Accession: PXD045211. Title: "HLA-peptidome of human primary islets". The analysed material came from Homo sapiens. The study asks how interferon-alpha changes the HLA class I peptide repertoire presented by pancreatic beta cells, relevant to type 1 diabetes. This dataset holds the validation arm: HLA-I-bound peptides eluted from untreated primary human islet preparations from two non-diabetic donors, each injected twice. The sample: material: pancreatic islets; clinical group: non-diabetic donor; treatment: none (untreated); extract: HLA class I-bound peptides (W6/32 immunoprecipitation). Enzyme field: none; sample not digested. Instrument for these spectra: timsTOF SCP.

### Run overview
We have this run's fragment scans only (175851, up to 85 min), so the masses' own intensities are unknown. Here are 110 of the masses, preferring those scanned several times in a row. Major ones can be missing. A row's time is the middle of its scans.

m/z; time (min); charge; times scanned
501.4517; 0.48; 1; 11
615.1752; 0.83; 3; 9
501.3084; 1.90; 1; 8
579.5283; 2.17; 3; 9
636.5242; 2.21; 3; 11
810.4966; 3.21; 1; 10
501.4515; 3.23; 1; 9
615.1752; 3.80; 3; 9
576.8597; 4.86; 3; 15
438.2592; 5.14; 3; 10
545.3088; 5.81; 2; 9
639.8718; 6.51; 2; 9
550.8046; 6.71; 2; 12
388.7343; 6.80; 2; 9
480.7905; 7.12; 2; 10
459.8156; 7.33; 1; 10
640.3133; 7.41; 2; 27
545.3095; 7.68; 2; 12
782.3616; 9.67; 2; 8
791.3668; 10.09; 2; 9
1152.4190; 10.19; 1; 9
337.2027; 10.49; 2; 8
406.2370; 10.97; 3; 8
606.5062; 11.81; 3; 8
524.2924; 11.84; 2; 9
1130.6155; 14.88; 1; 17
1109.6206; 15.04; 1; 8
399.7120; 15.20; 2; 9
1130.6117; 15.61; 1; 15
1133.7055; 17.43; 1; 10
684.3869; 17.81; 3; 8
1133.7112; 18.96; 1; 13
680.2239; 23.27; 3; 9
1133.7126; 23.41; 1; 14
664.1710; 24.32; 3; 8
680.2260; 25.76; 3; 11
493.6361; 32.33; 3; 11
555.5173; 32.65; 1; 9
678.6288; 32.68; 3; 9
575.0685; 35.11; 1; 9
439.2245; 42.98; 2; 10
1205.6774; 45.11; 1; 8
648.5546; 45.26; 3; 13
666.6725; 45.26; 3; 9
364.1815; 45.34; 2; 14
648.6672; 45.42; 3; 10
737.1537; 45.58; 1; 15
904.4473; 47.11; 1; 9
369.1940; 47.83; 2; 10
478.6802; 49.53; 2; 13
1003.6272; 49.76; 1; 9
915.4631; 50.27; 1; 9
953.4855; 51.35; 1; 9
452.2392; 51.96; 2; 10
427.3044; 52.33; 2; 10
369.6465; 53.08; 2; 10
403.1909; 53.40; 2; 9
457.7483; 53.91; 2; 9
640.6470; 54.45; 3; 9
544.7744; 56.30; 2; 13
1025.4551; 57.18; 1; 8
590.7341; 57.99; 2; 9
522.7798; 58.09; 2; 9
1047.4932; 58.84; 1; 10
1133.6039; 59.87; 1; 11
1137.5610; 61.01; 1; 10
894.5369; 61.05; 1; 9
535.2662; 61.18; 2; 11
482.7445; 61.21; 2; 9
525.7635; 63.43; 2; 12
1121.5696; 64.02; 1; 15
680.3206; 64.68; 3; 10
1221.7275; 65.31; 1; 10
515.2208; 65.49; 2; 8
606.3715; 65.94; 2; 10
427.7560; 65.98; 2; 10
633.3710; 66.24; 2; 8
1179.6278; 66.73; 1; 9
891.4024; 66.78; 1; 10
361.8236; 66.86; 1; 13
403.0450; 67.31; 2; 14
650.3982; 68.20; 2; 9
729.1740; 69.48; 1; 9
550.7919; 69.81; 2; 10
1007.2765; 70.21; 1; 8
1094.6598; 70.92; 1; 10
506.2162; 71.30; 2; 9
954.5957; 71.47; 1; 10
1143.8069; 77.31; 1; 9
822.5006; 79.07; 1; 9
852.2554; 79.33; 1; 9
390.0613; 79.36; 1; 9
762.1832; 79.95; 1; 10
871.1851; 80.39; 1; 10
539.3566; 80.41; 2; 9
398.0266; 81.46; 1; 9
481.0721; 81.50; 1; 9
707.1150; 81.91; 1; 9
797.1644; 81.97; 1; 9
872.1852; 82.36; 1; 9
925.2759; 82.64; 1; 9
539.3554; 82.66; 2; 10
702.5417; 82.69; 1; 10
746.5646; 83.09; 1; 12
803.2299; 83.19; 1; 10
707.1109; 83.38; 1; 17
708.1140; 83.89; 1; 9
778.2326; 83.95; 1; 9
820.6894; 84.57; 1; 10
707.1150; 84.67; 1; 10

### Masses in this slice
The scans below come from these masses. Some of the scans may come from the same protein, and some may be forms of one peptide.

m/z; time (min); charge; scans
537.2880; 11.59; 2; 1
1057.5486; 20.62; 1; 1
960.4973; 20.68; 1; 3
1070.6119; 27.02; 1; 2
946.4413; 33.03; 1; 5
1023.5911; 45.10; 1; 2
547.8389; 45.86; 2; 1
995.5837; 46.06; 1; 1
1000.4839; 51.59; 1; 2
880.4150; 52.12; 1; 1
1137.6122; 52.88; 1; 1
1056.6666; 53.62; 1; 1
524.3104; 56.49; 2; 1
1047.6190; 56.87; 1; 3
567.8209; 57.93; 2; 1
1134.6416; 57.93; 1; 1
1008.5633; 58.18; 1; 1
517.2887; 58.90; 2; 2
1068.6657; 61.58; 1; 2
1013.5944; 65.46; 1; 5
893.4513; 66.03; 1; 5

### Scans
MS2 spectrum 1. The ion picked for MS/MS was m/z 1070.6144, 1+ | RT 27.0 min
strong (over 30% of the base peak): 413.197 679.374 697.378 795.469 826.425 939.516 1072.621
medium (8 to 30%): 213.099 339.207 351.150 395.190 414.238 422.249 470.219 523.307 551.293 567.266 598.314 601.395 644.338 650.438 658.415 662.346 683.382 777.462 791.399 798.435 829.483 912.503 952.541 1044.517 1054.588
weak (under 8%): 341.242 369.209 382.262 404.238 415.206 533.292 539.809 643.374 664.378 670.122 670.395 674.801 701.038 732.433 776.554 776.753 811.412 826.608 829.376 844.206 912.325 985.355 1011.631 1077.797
Peak labels: 826.425 -> b7, 697.378 -> b6, 795.469 -> y7, 939.516 -> b8, 679.374 -> b6-H2O, 413.197 -> b3, 414.238 -> int(GKVE), 422.249 -> int(HGKV), 598.314 -> b5, 777.462 -> y7-H2O, 601.395 -> y5, 798.435 -> a7, 658.415 -> y6, 470.219 -> b4
Possible sequences:
1. FQHGKVEII | 99%
Source protein: Heat shock cognate 71 kDa protein (HSPA8, P11142) (or a close relative)

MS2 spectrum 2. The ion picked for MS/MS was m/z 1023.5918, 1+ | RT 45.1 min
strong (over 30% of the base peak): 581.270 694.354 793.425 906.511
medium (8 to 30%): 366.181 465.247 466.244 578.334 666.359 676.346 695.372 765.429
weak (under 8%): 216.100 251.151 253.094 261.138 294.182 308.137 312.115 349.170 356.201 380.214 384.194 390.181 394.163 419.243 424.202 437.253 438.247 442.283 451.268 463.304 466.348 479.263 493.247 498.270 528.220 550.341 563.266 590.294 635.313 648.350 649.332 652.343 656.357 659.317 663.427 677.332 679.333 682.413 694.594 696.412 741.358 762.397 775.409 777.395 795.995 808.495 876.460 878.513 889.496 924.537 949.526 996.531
Peak labels: 694.354 -> b6, 581.270 -> b5, 793.425 -> b7, 906.511 -> b8, 466.244 -> b4, 666.359 -> a6, 765.429 -> a7, 465.247 -> int(HDIV), 366.181 -> int(IHD), 676.346 -> b6-H2O, 438.247 -> a4, 775.409 -> b7-H2O, 563.266 -> b5-H2O, 253.094 -> int(HD), 808.495 -> y7, 251.151 -> int(IH), 216.100 -> b2, 479.263 -> int(IHDI), 878.513 -> a8, 677.332 -> b6-NH3
Possible sequences:
1. SQIHDIVLV | 99%
Source protein: Heat shock cognate 71 kDa protein (HSPA8, P11142)

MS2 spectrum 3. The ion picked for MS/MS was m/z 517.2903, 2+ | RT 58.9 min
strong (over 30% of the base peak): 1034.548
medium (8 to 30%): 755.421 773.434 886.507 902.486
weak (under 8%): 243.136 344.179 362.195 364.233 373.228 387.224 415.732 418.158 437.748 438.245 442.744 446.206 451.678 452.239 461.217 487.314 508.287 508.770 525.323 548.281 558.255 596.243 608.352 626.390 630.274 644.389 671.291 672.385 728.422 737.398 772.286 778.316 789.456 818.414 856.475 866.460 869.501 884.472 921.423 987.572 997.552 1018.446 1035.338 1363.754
Peak labels: 886.507 -> y7, 902.486 -> b7, 773.434 -> b6, 755.421 -> b6-H2O, 789.456 -> y6, 508.770 -> precursor-NH3 2+, 672.385 -> b5, 508.287 -> precursor-H2O 2+, 373.228 -> b3, 387.224 -> b6 2+, 644.389 -> a5, 362.195 -> y3, 525.323 -> int(PKLW), 442.744 -> b7-H2O 2+, 884.472 -> b7-H2O, 344.179 -> y3-H2O, 869.501 -> y7-NH3, 243.136 -> y2-H2O, 548.281 -> y4
Possible sequences:
1. FPKLWTEL | 99%
Source protein: Ubiquitin carboxyl-terminal hydrolase 34 (USP34, Q70CQ2)

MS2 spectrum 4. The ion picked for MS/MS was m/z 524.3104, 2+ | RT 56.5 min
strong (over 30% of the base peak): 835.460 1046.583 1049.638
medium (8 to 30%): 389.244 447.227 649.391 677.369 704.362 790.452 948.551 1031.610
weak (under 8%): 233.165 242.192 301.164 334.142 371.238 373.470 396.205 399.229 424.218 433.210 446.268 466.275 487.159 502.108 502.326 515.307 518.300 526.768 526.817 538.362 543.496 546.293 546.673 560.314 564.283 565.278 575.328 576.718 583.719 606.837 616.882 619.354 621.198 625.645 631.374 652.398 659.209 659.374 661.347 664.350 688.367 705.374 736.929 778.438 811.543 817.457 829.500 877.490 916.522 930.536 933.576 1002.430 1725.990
Peak labels: 835.460 -> y7, 948.551 -> y8, 649.391 -> y5, 389.244 -> y3, 447.227 -> int(LGEF), 817.457 -> y7-H2O, 659.374 -> b6, 502.326 -> y4, 515.307 -> precursor-H2O 2+, 916.522 -> b8, 518.300 -> a5, 399.229 -> b4, 334.142 -> int(GEF), 778.438 -> y6, 466.275 -> y8-NH3 2+, 242.192 -> a3, 371.238 -> y3-H2O, 546.293 -> b5, 631.374 -> y5-H2O, 930.536 -> y8-H2O
Possible sequences:
1. VLGEFLKEI | 99%
Source protein: Protein VAC14 homolog (VAC14, Q08AM6)

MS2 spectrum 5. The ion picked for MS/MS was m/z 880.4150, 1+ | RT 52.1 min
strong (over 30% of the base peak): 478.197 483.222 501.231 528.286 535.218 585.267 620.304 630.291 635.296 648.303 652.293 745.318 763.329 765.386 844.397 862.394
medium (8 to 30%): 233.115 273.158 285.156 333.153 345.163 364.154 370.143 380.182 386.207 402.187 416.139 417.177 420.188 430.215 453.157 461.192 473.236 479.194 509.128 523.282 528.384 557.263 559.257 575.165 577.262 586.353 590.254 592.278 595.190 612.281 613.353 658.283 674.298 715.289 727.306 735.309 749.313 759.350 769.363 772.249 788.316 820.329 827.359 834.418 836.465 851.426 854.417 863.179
Peak labels: 763.329 -> b8, 483.222 -> b6-H2O, 501.231 -> b6, 862.394 -> precursor-H2O, 630.291 -> b7-H2O, 745.318 -> b8-H2O, 652.293 -> y7, 648.303 -> b7, 620.304 -> a7, 765.386 -> y8, 473.236 -> a6, 364.154 -> int(TFD), 380.182 -> y3, 577.262 -> y6-H2O, 285.156 -> int(LGGG), 233.115 -> y2
Possible sequences:
1. DLGGGTFDV | 70%
2. EVSGQFDV | 25%
Source protein: Heat shock cognate 71 kDa protein (HSPA8, P11142) (or a close relative), if the peptide is right

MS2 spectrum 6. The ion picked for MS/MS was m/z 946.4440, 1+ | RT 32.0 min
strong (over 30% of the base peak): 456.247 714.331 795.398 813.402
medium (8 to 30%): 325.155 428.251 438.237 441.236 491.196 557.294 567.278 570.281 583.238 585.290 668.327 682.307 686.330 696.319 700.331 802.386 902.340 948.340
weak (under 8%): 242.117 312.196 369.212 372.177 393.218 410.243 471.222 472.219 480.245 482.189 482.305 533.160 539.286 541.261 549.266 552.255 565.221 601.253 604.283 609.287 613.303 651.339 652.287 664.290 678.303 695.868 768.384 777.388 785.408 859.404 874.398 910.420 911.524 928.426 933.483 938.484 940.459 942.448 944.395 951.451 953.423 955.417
Peak labels: 813.402 -> b8, 714.331 -> b7, 456.247 -> b5, 795.398 -> b8-H2O, 567.278 -> b6-H2O, 585.290 -> b6, 696.319 -> b7-H2O, 438.237 -> b5-H2O, 802.386 -> y7, 491.196 -> y4, 570.281 -> int(PTIEE), 325.155 -> b4-H2O, 428.251 -> a5, 686.330 -> a7, 441.236 -> int(PTIE), 557.294 -> a6, 604.283 -> y5, 928.426 -> precursor-H2O, 785.408 -> a8, 859.404 -> y8, 242.117 -> b3, 372.177 -> int(IEE), 369.212 -> int(GPTI), 312.196 -> int(PTI)
Possible sequences:
1. SGPTIEEVD | 99%
Source protein: Heat shock cognate 71 kDa protein (HSPA8, P11142) (or a close relative)

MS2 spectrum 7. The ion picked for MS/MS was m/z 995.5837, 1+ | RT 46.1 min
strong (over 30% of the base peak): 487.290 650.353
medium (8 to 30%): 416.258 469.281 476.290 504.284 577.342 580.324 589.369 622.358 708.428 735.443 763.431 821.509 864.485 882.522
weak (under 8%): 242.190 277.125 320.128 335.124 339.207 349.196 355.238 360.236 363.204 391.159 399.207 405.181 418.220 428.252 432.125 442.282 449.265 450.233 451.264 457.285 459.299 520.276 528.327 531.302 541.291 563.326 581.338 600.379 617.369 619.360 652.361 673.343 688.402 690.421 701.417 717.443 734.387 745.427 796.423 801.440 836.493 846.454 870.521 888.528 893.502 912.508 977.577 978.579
Peak labels: 487.290 -> b5, 650.353 -> b6, 763.431 -> b7, 622.358 -> a6, 708.428 -> y6, 476.290 -> int(IKAY), 469.281 -> b5-H2O, 416.258 -> b4, 864.485 -> b8, 821.509 -> y7, 735.443 -> a7, 580.324 -> y5, 459.299 -> a5, 978.579 -> precursor-NH3, 846.454 -> b8-H2O, 745.427 -> b7-H2O, 363.204 -> int(KAY), 242.190 -> int(IK), 836.493 -> a8, 690.421 -> y6-H2O, 977.577 -> precursor-H2O
Possible sequences:
1. SSIKAYLTI | 99%
Source protein: Carboxypeptidase B (CPB1, P15086)

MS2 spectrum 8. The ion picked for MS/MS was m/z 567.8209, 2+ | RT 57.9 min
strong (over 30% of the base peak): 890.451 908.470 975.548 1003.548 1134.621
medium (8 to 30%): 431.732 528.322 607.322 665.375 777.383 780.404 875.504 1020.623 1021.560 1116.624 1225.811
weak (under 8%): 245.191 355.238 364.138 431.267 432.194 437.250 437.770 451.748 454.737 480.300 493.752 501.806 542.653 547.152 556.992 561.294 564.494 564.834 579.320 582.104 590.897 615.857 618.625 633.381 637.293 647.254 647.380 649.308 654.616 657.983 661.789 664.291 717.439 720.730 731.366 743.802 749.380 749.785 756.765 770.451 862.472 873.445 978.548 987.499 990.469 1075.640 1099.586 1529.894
Peak labels: 1003.548 -> b8, 908.470 -> y7, 890.451 -> b7, 975.548 -> a8, 1021.560 -> y8, 528.322 -> y4, 607.322 -> b5, 780.404 -> y6, 665.375 -> y5, 355.238 -> b3, 873.445 -> b7-NH3, 862.472 -> a7, 431.267 -> y3, 454.737 -> y7 2+, 579.320 -> a5, 493.752 -> b8-NH3 2+, 245.191 -> y2
Possible sequences:
1. LLQDHPWLL | 99%
Source protein: ATP-citrate synthase (ACLY, P53396)

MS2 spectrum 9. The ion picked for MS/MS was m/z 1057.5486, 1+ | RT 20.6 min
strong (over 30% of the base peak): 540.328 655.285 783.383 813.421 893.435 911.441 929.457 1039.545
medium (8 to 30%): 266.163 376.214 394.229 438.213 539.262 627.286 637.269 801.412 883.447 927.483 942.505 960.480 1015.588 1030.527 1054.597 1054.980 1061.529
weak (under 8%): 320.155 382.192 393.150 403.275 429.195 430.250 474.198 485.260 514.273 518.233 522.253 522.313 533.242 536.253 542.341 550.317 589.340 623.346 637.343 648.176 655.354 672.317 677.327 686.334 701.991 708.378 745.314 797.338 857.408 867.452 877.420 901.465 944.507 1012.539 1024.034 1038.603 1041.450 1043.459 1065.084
Peak labels: 783.383 -> b7, 540.328 -> y4, 813.421 -> y7, 911.441 -> b8, 1039.545 -> precursor-H2O, 893.435 -> b8-H2O, 655.285 -> b6, 627.286 -> a6, 438.213 -> int(GDHK), 637.269 -> b6-H2O, 883.447 -> a8, 266.163 -> int(HK), 637.343 -> y5-H2O, 518.233 -> b5, 655.354 -> y5, 522.313 -> y4-H2O
Possible sequences:
1. PFTGDHKQK | 99%
Source protein: ATP-citrate synthase (ACLY, P53396)

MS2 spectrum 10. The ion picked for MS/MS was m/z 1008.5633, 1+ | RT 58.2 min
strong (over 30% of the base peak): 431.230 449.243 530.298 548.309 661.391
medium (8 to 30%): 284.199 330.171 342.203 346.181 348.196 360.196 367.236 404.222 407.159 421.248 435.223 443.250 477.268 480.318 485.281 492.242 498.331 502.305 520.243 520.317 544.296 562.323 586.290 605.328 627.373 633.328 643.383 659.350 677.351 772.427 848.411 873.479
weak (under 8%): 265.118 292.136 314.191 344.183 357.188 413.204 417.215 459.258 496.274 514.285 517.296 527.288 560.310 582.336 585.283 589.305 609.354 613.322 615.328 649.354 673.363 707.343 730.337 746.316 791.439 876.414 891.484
Peak labels: 530.298 -> b5-H2O, 431.230 -> b4-H2O, 449.243 -> b4, 548.309 -> b5, 661.391 -> b6, 348.196 -> b3, 520.317 -> a5, 772.427 -> b7-H2O, 477.268 -> int(LYTV), 643.383 -> b6-H2O, 443.250 -> y4-H2O, 421.248 -> a4, 873.479 -> b8-H2O, 342.203 -> int(VIE), 330.171 -> y3-H2O, 344.183 -> int(IET), 265.118 -> int(YT), 891.484 -> b8
Possible sequences:
1. ALYTVIETV | 95%
Source protein: Receptor expression-enhancing protein 3 (REEP3, Q6NUK4)

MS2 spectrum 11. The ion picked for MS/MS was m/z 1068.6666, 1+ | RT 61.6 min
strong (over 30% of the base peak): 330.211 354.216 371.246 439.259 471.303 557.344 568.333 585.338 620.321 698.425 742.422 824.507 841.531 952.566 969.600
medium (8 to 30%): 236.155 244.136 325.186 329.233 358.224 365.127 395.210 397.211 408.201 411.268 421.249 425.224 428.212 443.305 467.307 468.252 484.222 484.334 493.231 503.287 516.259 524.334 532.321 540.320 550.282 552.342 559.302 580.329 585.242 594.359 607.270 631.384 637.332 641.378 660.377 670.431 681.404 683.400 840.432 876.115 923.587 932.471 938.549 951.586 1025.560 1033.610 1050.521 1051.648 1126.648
Peak labels: 585.338 -> b5, 698.425 -> b6, 557.344 -> a5, 841.531 -> y7, 824.507 -> y7-NH3, 471.303 -> int(LPIF), 568.333 -> b5-NH3, 371.246 -> y3, 421.249 -> b4-NH3, 1051.648 -> precursor-NH3, 681.404 -> b6-NH3, 923.587 -> a8, 670.431 -> a6, 631.384 -> y5, 951.586 -> b8, 467.307 -> y4-NH3, 325.186 -> b3, 484.334 -> y4
Possible sequences:
1. NLPIFLPRV | 99%
Source protein: Melanophilin (MLPH, Q9BV36)

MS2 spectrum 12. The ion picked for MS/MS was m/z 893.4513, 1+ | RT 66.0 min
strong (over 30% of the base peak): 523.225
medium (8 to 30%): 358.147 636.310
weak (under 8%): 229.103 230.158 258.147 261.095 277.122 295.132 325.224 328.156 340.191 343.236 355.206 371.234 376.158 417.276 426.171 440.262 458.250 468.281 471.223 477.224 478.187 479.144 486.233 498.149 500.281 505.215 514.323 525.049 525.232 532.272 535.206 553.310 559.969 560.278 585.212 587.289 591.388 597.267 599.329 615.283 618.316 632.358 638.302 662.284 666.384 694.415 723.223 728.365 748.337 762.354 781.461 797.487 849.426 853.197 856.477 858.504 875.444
Peak labels: 523.225 -> y4, 358.147 -> int(PME), 636.310 -> y5, 258.147 -> b3, 371.234 -> b4, 426.171 -> y3, 505.215 -> y4-H2O, 261.095 -> int(ME), 343.236 -> a4, 468.281 -> b5, 295.132 -> y2, 728.365 -> b7, 875.444 -> precursor-H2O, 229.103 -> int(PM), 471.223 -> int(IPME), 599.329 -> b6, 277.122 -> y2-H2O, 618.316 -> y5-H2O, 230.158 -> a3
Possible sequences:
1. SGIIPMEF | 99%
Source protein: ATP-citrate synthase (ACLY, P53396)

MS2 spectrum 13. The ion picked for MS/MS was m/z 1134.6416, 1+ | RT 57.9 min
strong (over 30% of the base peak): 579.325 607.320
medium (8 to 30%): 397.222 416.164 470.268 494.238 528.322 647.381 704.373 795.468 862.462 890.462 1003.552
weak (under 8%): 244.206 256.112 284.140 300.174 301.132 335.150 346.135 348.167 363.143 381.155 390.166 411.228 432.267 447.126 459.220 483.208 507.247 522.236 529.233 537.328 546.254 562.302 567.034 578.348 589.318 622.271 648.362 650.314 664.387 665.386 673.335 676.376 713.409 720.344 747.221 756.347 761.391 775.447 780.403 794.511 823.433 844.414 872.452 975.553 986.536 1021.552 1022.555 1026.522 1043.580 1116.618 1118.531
The same neutral mass as scan 8, in a different charge state and at about the same time. The peaks in common include that scan's b5, b7, b8, y4, y5, y6 and y8.
Peak labels: 607.320 -> b5, 579.325 -> a5, 528.322 -> y4, 1003.552 -> b8, 890.462 -> b7, 862.462 -> a7, 494.238 -> int(LQDH), 470.268 -> b4, 397.222 -> int(PWL), 704.373 -> b6, 665.386 -> y5, 975.553 -> a8, 284.140 -> int(PW), 780.403 -> y6, 986.536 -> b8-NH3, 872.452 -> b7-H2O, 676.376 -> a6, 381.155 -> int(QDH), 1022.555 -> y8 13C, 1116.618 -> precursor-H2O, 1021.552 -> y8, 589.318 -> b5-H2O, 300.174 -> int(WL)
Possible sequences:
1. LLQDHPWLL | 99%
Source protein: ATP-citrate synthase (ACLY, P53396)

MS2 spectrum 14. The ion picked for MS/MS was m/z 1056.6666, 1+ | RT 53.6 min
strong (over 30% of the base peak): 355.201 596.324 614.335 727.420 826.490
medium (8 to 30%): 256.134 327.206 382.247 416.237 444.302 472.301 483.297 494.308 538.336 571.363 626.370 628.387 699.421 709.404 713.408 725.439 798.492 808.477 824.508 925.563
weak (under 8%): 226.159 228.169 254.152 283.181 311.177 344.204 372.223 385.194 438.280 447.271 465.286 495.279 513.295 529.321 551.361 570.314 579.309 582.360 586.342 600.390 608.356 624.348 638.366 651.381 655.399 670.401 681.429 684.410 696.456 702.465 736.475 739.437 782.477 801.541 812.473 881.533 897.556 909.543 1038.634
Peak labels: 727.420 -> b7, 614.335 -> b6, 826.490 -> b8, 596.324 -> b6-H2O, 355.201 -> b4, 483.297 -> b5, 808.477 -> b8-H2O, 925.563 -> b9, 327.206 -> a4, 709.404 -> b7-H2O, 798.492 -> a8, 699.421 -> a7, 626.370 -> int(PGVKMI), 472.301 -> int(VKMI), 416.237 -> int(GVKM), 382.247 -> int(PGVK), 256.134 -> b3, 254.152 -> int(PGV), 702.465 -> y6, 1038.634 -> precursor-H2O, 513.295 -> int(PGVKM), 586.342 -> a6, 465.286 -> b5-H2O, 801.541 -> y7, 897.556 -> a9, 228.169 -> int(VK), 344.204 -> int(MIV)
Possible sequences:
1. TPGVKMIVVL | 99%
Source protein: ATP-citrate synthase (ACLY, P53396)

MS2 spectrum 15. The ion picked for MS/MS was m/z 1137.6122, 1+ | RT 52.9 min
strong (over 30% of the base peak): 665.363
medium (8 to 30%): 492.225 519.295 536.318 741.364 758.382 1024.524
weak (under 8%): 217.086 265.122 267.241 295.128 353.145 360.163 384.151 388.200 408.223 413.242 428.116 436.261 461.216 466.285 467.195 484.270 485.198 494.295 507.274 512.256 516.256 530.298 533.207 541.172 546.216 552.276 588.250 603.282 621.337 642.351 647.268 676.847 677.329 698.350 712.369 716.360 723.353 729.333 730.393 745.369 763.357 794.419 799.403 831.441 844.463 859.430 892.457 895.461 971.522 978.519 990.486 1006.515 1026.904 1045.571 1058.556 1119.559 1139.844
Peak labels: 665.363 -> y5, 536.318 -> y4, 758.382 -> b6, 1024.524 -> y8, 519.295 -> y4-NH3, 741.364 -> b6-NH3, 978.519 -> a8, 730.393 -> a6, 831.441 -> a7, 1119.559 -> precursor-H2O, 360.163 -> int(LMD), 1006.515 -> b8, 763.357 -> y6-NH3, 859.430 -> b7
Possible sequences:
1. ILMDERTFL | 99%
Source protein: Ubiquitin carboxyl-terminal hydrolase 34 (USP34, Q70CQ2)

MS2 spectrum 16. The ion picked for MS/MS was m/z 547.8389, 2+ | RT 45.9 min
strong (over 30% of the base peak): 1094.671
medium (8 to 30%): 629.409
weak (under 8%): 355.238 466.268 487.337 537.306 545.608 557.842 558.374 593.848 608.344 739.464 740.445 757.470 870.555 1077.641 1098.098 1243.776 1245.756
Peak labels: 1094.671 -> precursor, 629.409 -> y6, 757.470 -> y7, 558.374 -> y5, 537.306 -> b5, 487.337 -> y4, 466.268 -> b4, 870.555 -> y8, 740.445 -> y7-NH3, 608.344 -> b6, 355.238 -> int(LLQ)
Possible sequences:
1. (pyro)-QLLQAALRAK | 99%
Source protein: Coiled-coil and C2 domain-containing protein 1A (CC2D1A, Q6P1N0)

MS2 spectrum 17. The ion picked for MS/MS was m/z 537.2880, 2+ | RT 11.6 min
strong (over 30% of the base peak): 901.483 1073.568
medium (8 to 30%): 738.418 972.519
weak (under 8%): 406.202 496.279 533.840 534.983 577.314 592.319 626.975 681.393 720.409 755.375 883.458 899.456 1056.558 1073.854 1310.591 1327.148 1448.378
Peak labels: 1073.568 -> precursor, 901.483 -> y8, 738.418 -> y7, 972.519 -> y9, 681.393 -> y6, 496.279 -> y4, 720.409 -> y7-H2O
Possible sequences:
1. TAYGGKYSVK | 99%
Source protein: Dermokine (DMKN, Q6E0U4)

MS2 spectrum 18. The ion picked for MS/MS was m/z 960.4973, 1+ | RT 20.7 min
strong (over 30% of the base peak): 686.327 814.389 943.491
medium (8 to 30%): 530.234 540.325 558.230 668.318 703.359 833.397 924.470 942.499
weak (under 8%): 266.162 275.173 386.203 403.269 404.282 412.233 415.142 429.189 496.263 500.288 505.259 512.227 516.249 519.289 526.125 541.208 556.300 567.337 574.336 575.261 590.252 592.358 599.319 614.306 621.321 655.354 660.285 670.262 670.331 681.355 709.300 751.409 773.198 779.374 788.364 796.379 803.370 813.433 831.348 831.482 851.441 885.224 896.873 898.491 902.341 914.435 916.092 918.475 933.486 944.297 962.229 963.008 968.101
Relative to scan 9, the neutral mass is about 97.05 Da lighter. The peaks in common include that scan's y4, y5 and y7. Shifted by that mass: that scan's b6 to 558.230 (b5 here), b7 to 686.327 (b6 here), b8 to 814.389 (b7 here).
Peak labels: 686.327 -> b6, 814.389 -> b7, 530.234 -> a5, 540.325 -> y4, 558.230 -> b5, 668.318 -> b6-H2O, 655.354 -> y5, 813.433 -> y7, 266.162 -> int(HK), 796.379 -> b7-H2O, 275.173 -> y2, 403.269 -> y3
Possible sequences:
1. FTGDHKQK | 99%
Source protein: ATP-citrate synthase (ACLY, P53396)

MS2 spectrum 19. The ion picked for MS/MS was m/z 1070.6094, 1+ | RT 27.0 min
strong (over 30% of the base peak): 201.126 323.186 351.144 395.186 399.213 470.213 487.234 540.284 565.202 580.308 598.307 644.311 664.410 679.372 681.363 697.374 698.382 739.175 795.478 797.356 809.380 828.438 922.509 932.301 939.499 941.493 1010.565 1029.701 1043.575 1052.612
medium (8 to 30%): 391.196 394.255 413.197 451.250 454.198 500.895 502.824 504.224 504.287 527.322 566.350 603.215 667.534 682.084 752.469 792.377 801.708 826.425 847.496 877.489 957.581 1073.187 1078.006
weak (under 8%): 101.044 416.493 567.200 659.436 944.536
Same precursor as scan 1 and at about the same time. Shared peaks include that scan's b3, b4, b5, b6, b7, b8 and y7.
Peak labels: 939.499 -> b8, 679.372 -> b6-H2O, 795.478 -> y7, 598.307 -> b5, 809.380 -> b7-NH3, 697.374 -> b6, 323.186 -> int(HGK), 470.213 -> b4, 826.425 -> b7, 413.197 -> b3
Possible sequences:
1. FQHGKVEII | 99%
Source protein: Heat shock cognate 71 kDa protein (HSPA8, P11142) (or a close relative)

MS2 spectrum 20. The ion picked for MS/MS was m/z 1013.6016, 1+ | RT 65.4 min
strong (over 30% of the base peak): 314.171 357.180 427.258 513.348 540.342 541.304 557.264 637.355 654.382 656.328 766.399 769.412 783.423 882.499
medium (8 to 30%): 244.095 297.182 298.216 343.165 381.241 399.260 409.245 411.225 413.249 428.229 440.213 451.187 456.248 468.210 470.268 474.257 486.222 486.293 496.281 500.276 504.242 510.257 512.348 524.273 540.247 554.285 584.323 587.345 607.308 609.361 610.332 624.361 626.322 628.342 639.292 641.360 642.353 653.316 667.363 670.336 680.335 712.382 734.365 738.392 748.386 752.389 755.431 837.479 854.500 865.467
Peak labels: 783.423 -> b7, 427.258 -> b4, 654.382 -> b6, 637.355 -> b6-NH3, 357.180 -> int(ELN), 769.412 -> y7-H2O, 766.399 -> b7-NH3, 540.342 -> b5, 882.499 -> b8, 314.171 -> int(LAE), 456.248 -> y4-H2O, 399.260 -> a4, 298.216 -> b3, 343.165 -> int(NEV), 865.467 -> b8-NH3, 486.222 -> int(ELNE), 755.431 -> a7, 512.348 -> a5, 409.245 -> b4-H2O, 587.345 -> y5, 854.500 -> a8, 474.257 -> y4
Possible sequences:
1. LLAELNEVL | 98%
Source protein: Coiled-coil and C2 domain-containing protein 1A (CC2D1A, Q6P1N0)

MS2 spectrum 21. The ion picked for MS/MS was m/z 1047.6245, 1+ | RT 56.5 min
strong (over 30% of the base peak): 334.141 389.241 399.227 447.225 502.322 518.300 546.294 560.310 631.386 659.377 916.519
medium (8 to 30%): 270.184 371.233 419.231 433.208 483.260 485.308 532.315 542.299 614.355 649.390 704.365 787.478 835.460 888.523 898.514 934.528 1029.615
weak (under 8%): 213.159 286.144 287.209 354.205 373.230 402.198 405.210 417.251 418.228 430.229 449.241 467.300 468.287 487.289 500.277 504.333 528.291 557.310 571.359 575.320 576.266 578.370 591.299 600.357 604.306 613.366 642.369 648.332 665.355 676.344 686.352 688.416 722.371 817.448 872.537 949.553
Same neutral mass as scan 4, at another charge and at about the same time. Recurring here: that scan's b4, b5, b6, b8, y3, y4, y5 and y7.
Peak labels: 916.519 -> b8, 546.294 -> b5, 659.377 -> b6, 399.227 -> b4, 518.300 -> a5, 447.225 -> int(LGEF), 389.241 -> y3, 502.322 -> y4, 631.386 -> y5-H2O, 334.141 -> int(GEF), 787.478 -> b7, 835.460 -> y7, 898.514 -> b8-H2O, 888.523 -> a8, 371.233 -> y3-H2O, 1029.615 -> precursor-H2O, 649.390 -> y5, 485.308 -> y4-NH3, 270.184 -> b3, 528.291 -> b5-H2O, 817.448 -> y7-H2O, 213.159 -> b2
Possible sequences:
1. VLGEFLKEI | 99%
Source protein: Protein VAC14 homolog (VAC14, Q08AM6)

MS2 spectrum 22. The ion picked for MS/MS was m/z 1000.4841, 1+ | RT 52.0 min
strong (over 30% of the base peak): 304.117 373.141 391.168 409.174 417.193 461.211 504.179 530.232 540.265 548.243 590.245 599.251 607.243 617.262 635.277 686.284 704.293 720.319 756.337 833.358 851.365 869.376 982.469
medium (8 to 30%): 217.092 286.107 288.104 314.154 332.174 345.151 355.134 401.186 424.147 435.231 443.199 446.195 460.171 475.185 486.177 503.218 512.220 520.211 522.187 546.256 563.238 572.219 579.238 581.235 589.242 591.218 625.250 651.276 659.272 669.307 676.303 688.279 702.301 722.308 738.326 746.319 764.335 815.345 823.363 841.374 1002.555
Peak labels: 704.293 -> b7-H2O, 548.243 -> b5, 461.211 -> b4, 869.376 -> b8, 530.232 -> b5-H2O, 617.262 -> b6-H2O, 635.277 -> b6, 851.365 -> b8-H2O, 756.337 -> y7, 540.265 -> y5, 982.469 -> precursor-H2O, 304.117 -> int(SES), 409.174 -> int(SSSF), 669.307 -> y6, 738.326 -> y7-H2O, 286.107 -> int(SES-H2O), 443.199 -> b4-H2O, 722.308 -> b7, 841.374 -> a8, 435.231 -> y4-H2O
Possible sequences:
1. MLSESSSFL | 99%
Source protein: C1GALT1-specific chaperone 1 (C1GALT1C1, Q96EU7)

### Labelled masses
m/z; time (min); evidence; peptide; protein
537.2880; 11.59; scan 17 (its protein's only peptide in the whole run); TAYGGKYSVK; DMKN (rests on one peptide)
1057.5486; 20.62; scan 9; PFTGDHKQK; ACLY
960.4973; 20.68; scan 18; FTGDHKQK; ACLY
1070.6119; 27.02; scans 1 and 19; FQHGKVEII; HSPA8 (or a close relative)
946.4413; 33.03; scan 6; SGPTIEEVD; HSPA8 (or a close relative)
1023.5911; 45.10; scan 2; SQIHDIVLV; HSPA8
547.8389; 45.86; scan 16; (pyro)-QLLQAALRAK; CC2D1A
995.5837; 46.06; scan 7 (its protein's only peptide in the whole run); SSIKAYLTI; CPB1 (rests on one peptide)
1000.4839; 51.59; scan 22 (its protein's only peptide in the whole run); MLSESSSFL; C1GALT1C1 (rests on one peptide)
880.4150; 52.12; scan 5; DLGGGTFDV (uncertain); HSPA8 (or a close relative), if the peptide is right
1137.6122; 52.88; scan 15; ILMDERTFL; USP34
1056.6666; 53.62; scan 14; TPGVKMIVVL; ACLY
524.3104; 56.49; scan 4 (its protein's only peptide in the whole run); VLGEFLKEI; VAC14 (rests on one peptide)
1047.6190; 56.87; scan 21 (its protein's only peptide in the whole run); VLGEFLKEI; VAC14 (rests on one peptide)
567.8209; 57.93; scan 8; LLQDHPWLL; ACLY
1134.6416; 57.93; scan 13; LLQDHPWLL; ACLY
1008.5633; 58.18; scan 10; ALYTVIETV; REEP3
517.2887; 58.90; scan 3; FPKLWTEL; USP34
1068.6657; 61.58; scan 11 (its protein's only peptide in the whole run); NLPIFLPRV; MLPH (rests on one peptide)
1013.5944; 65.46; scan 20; LLAELNEVL; CC2D1A
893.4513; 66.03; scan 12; SGIIPMEF; ACLY

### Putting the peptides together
- Scans 1, 2, 6 and 19: 3 peptides of Heat shock cognate 71 kDa protein (HSPA8, P11142). These scans cover residues 21-29, 329-337 and 638-646 of its 646 residues. 2 of the peptides could also come from a close relative. Scan 5 may belong here too.
- Scans 3 and 15: 2 peptides of Ubiquitin carboxyl-terminal hydrolase 34 (USP34, Q70CQ2). These scans cover residues 3185-3192 and 3220-3228 of its 3546 residues.
- Scans 8, 9, 12, 13, 14 and 18: 5 peptides of ATP-citrate synthase (ACLY, P53396). These scans cover residues 43-51, 532-540, 707-716 and 952-959 of its 1101 residues.
- Scans 16 and 20: 2 peptides of Coiled-coil and C2 domain-containing protein 1A (CC2D1A, Q6P1N0). These scans cover residues 103-111 and 503-512 of its 951 residues.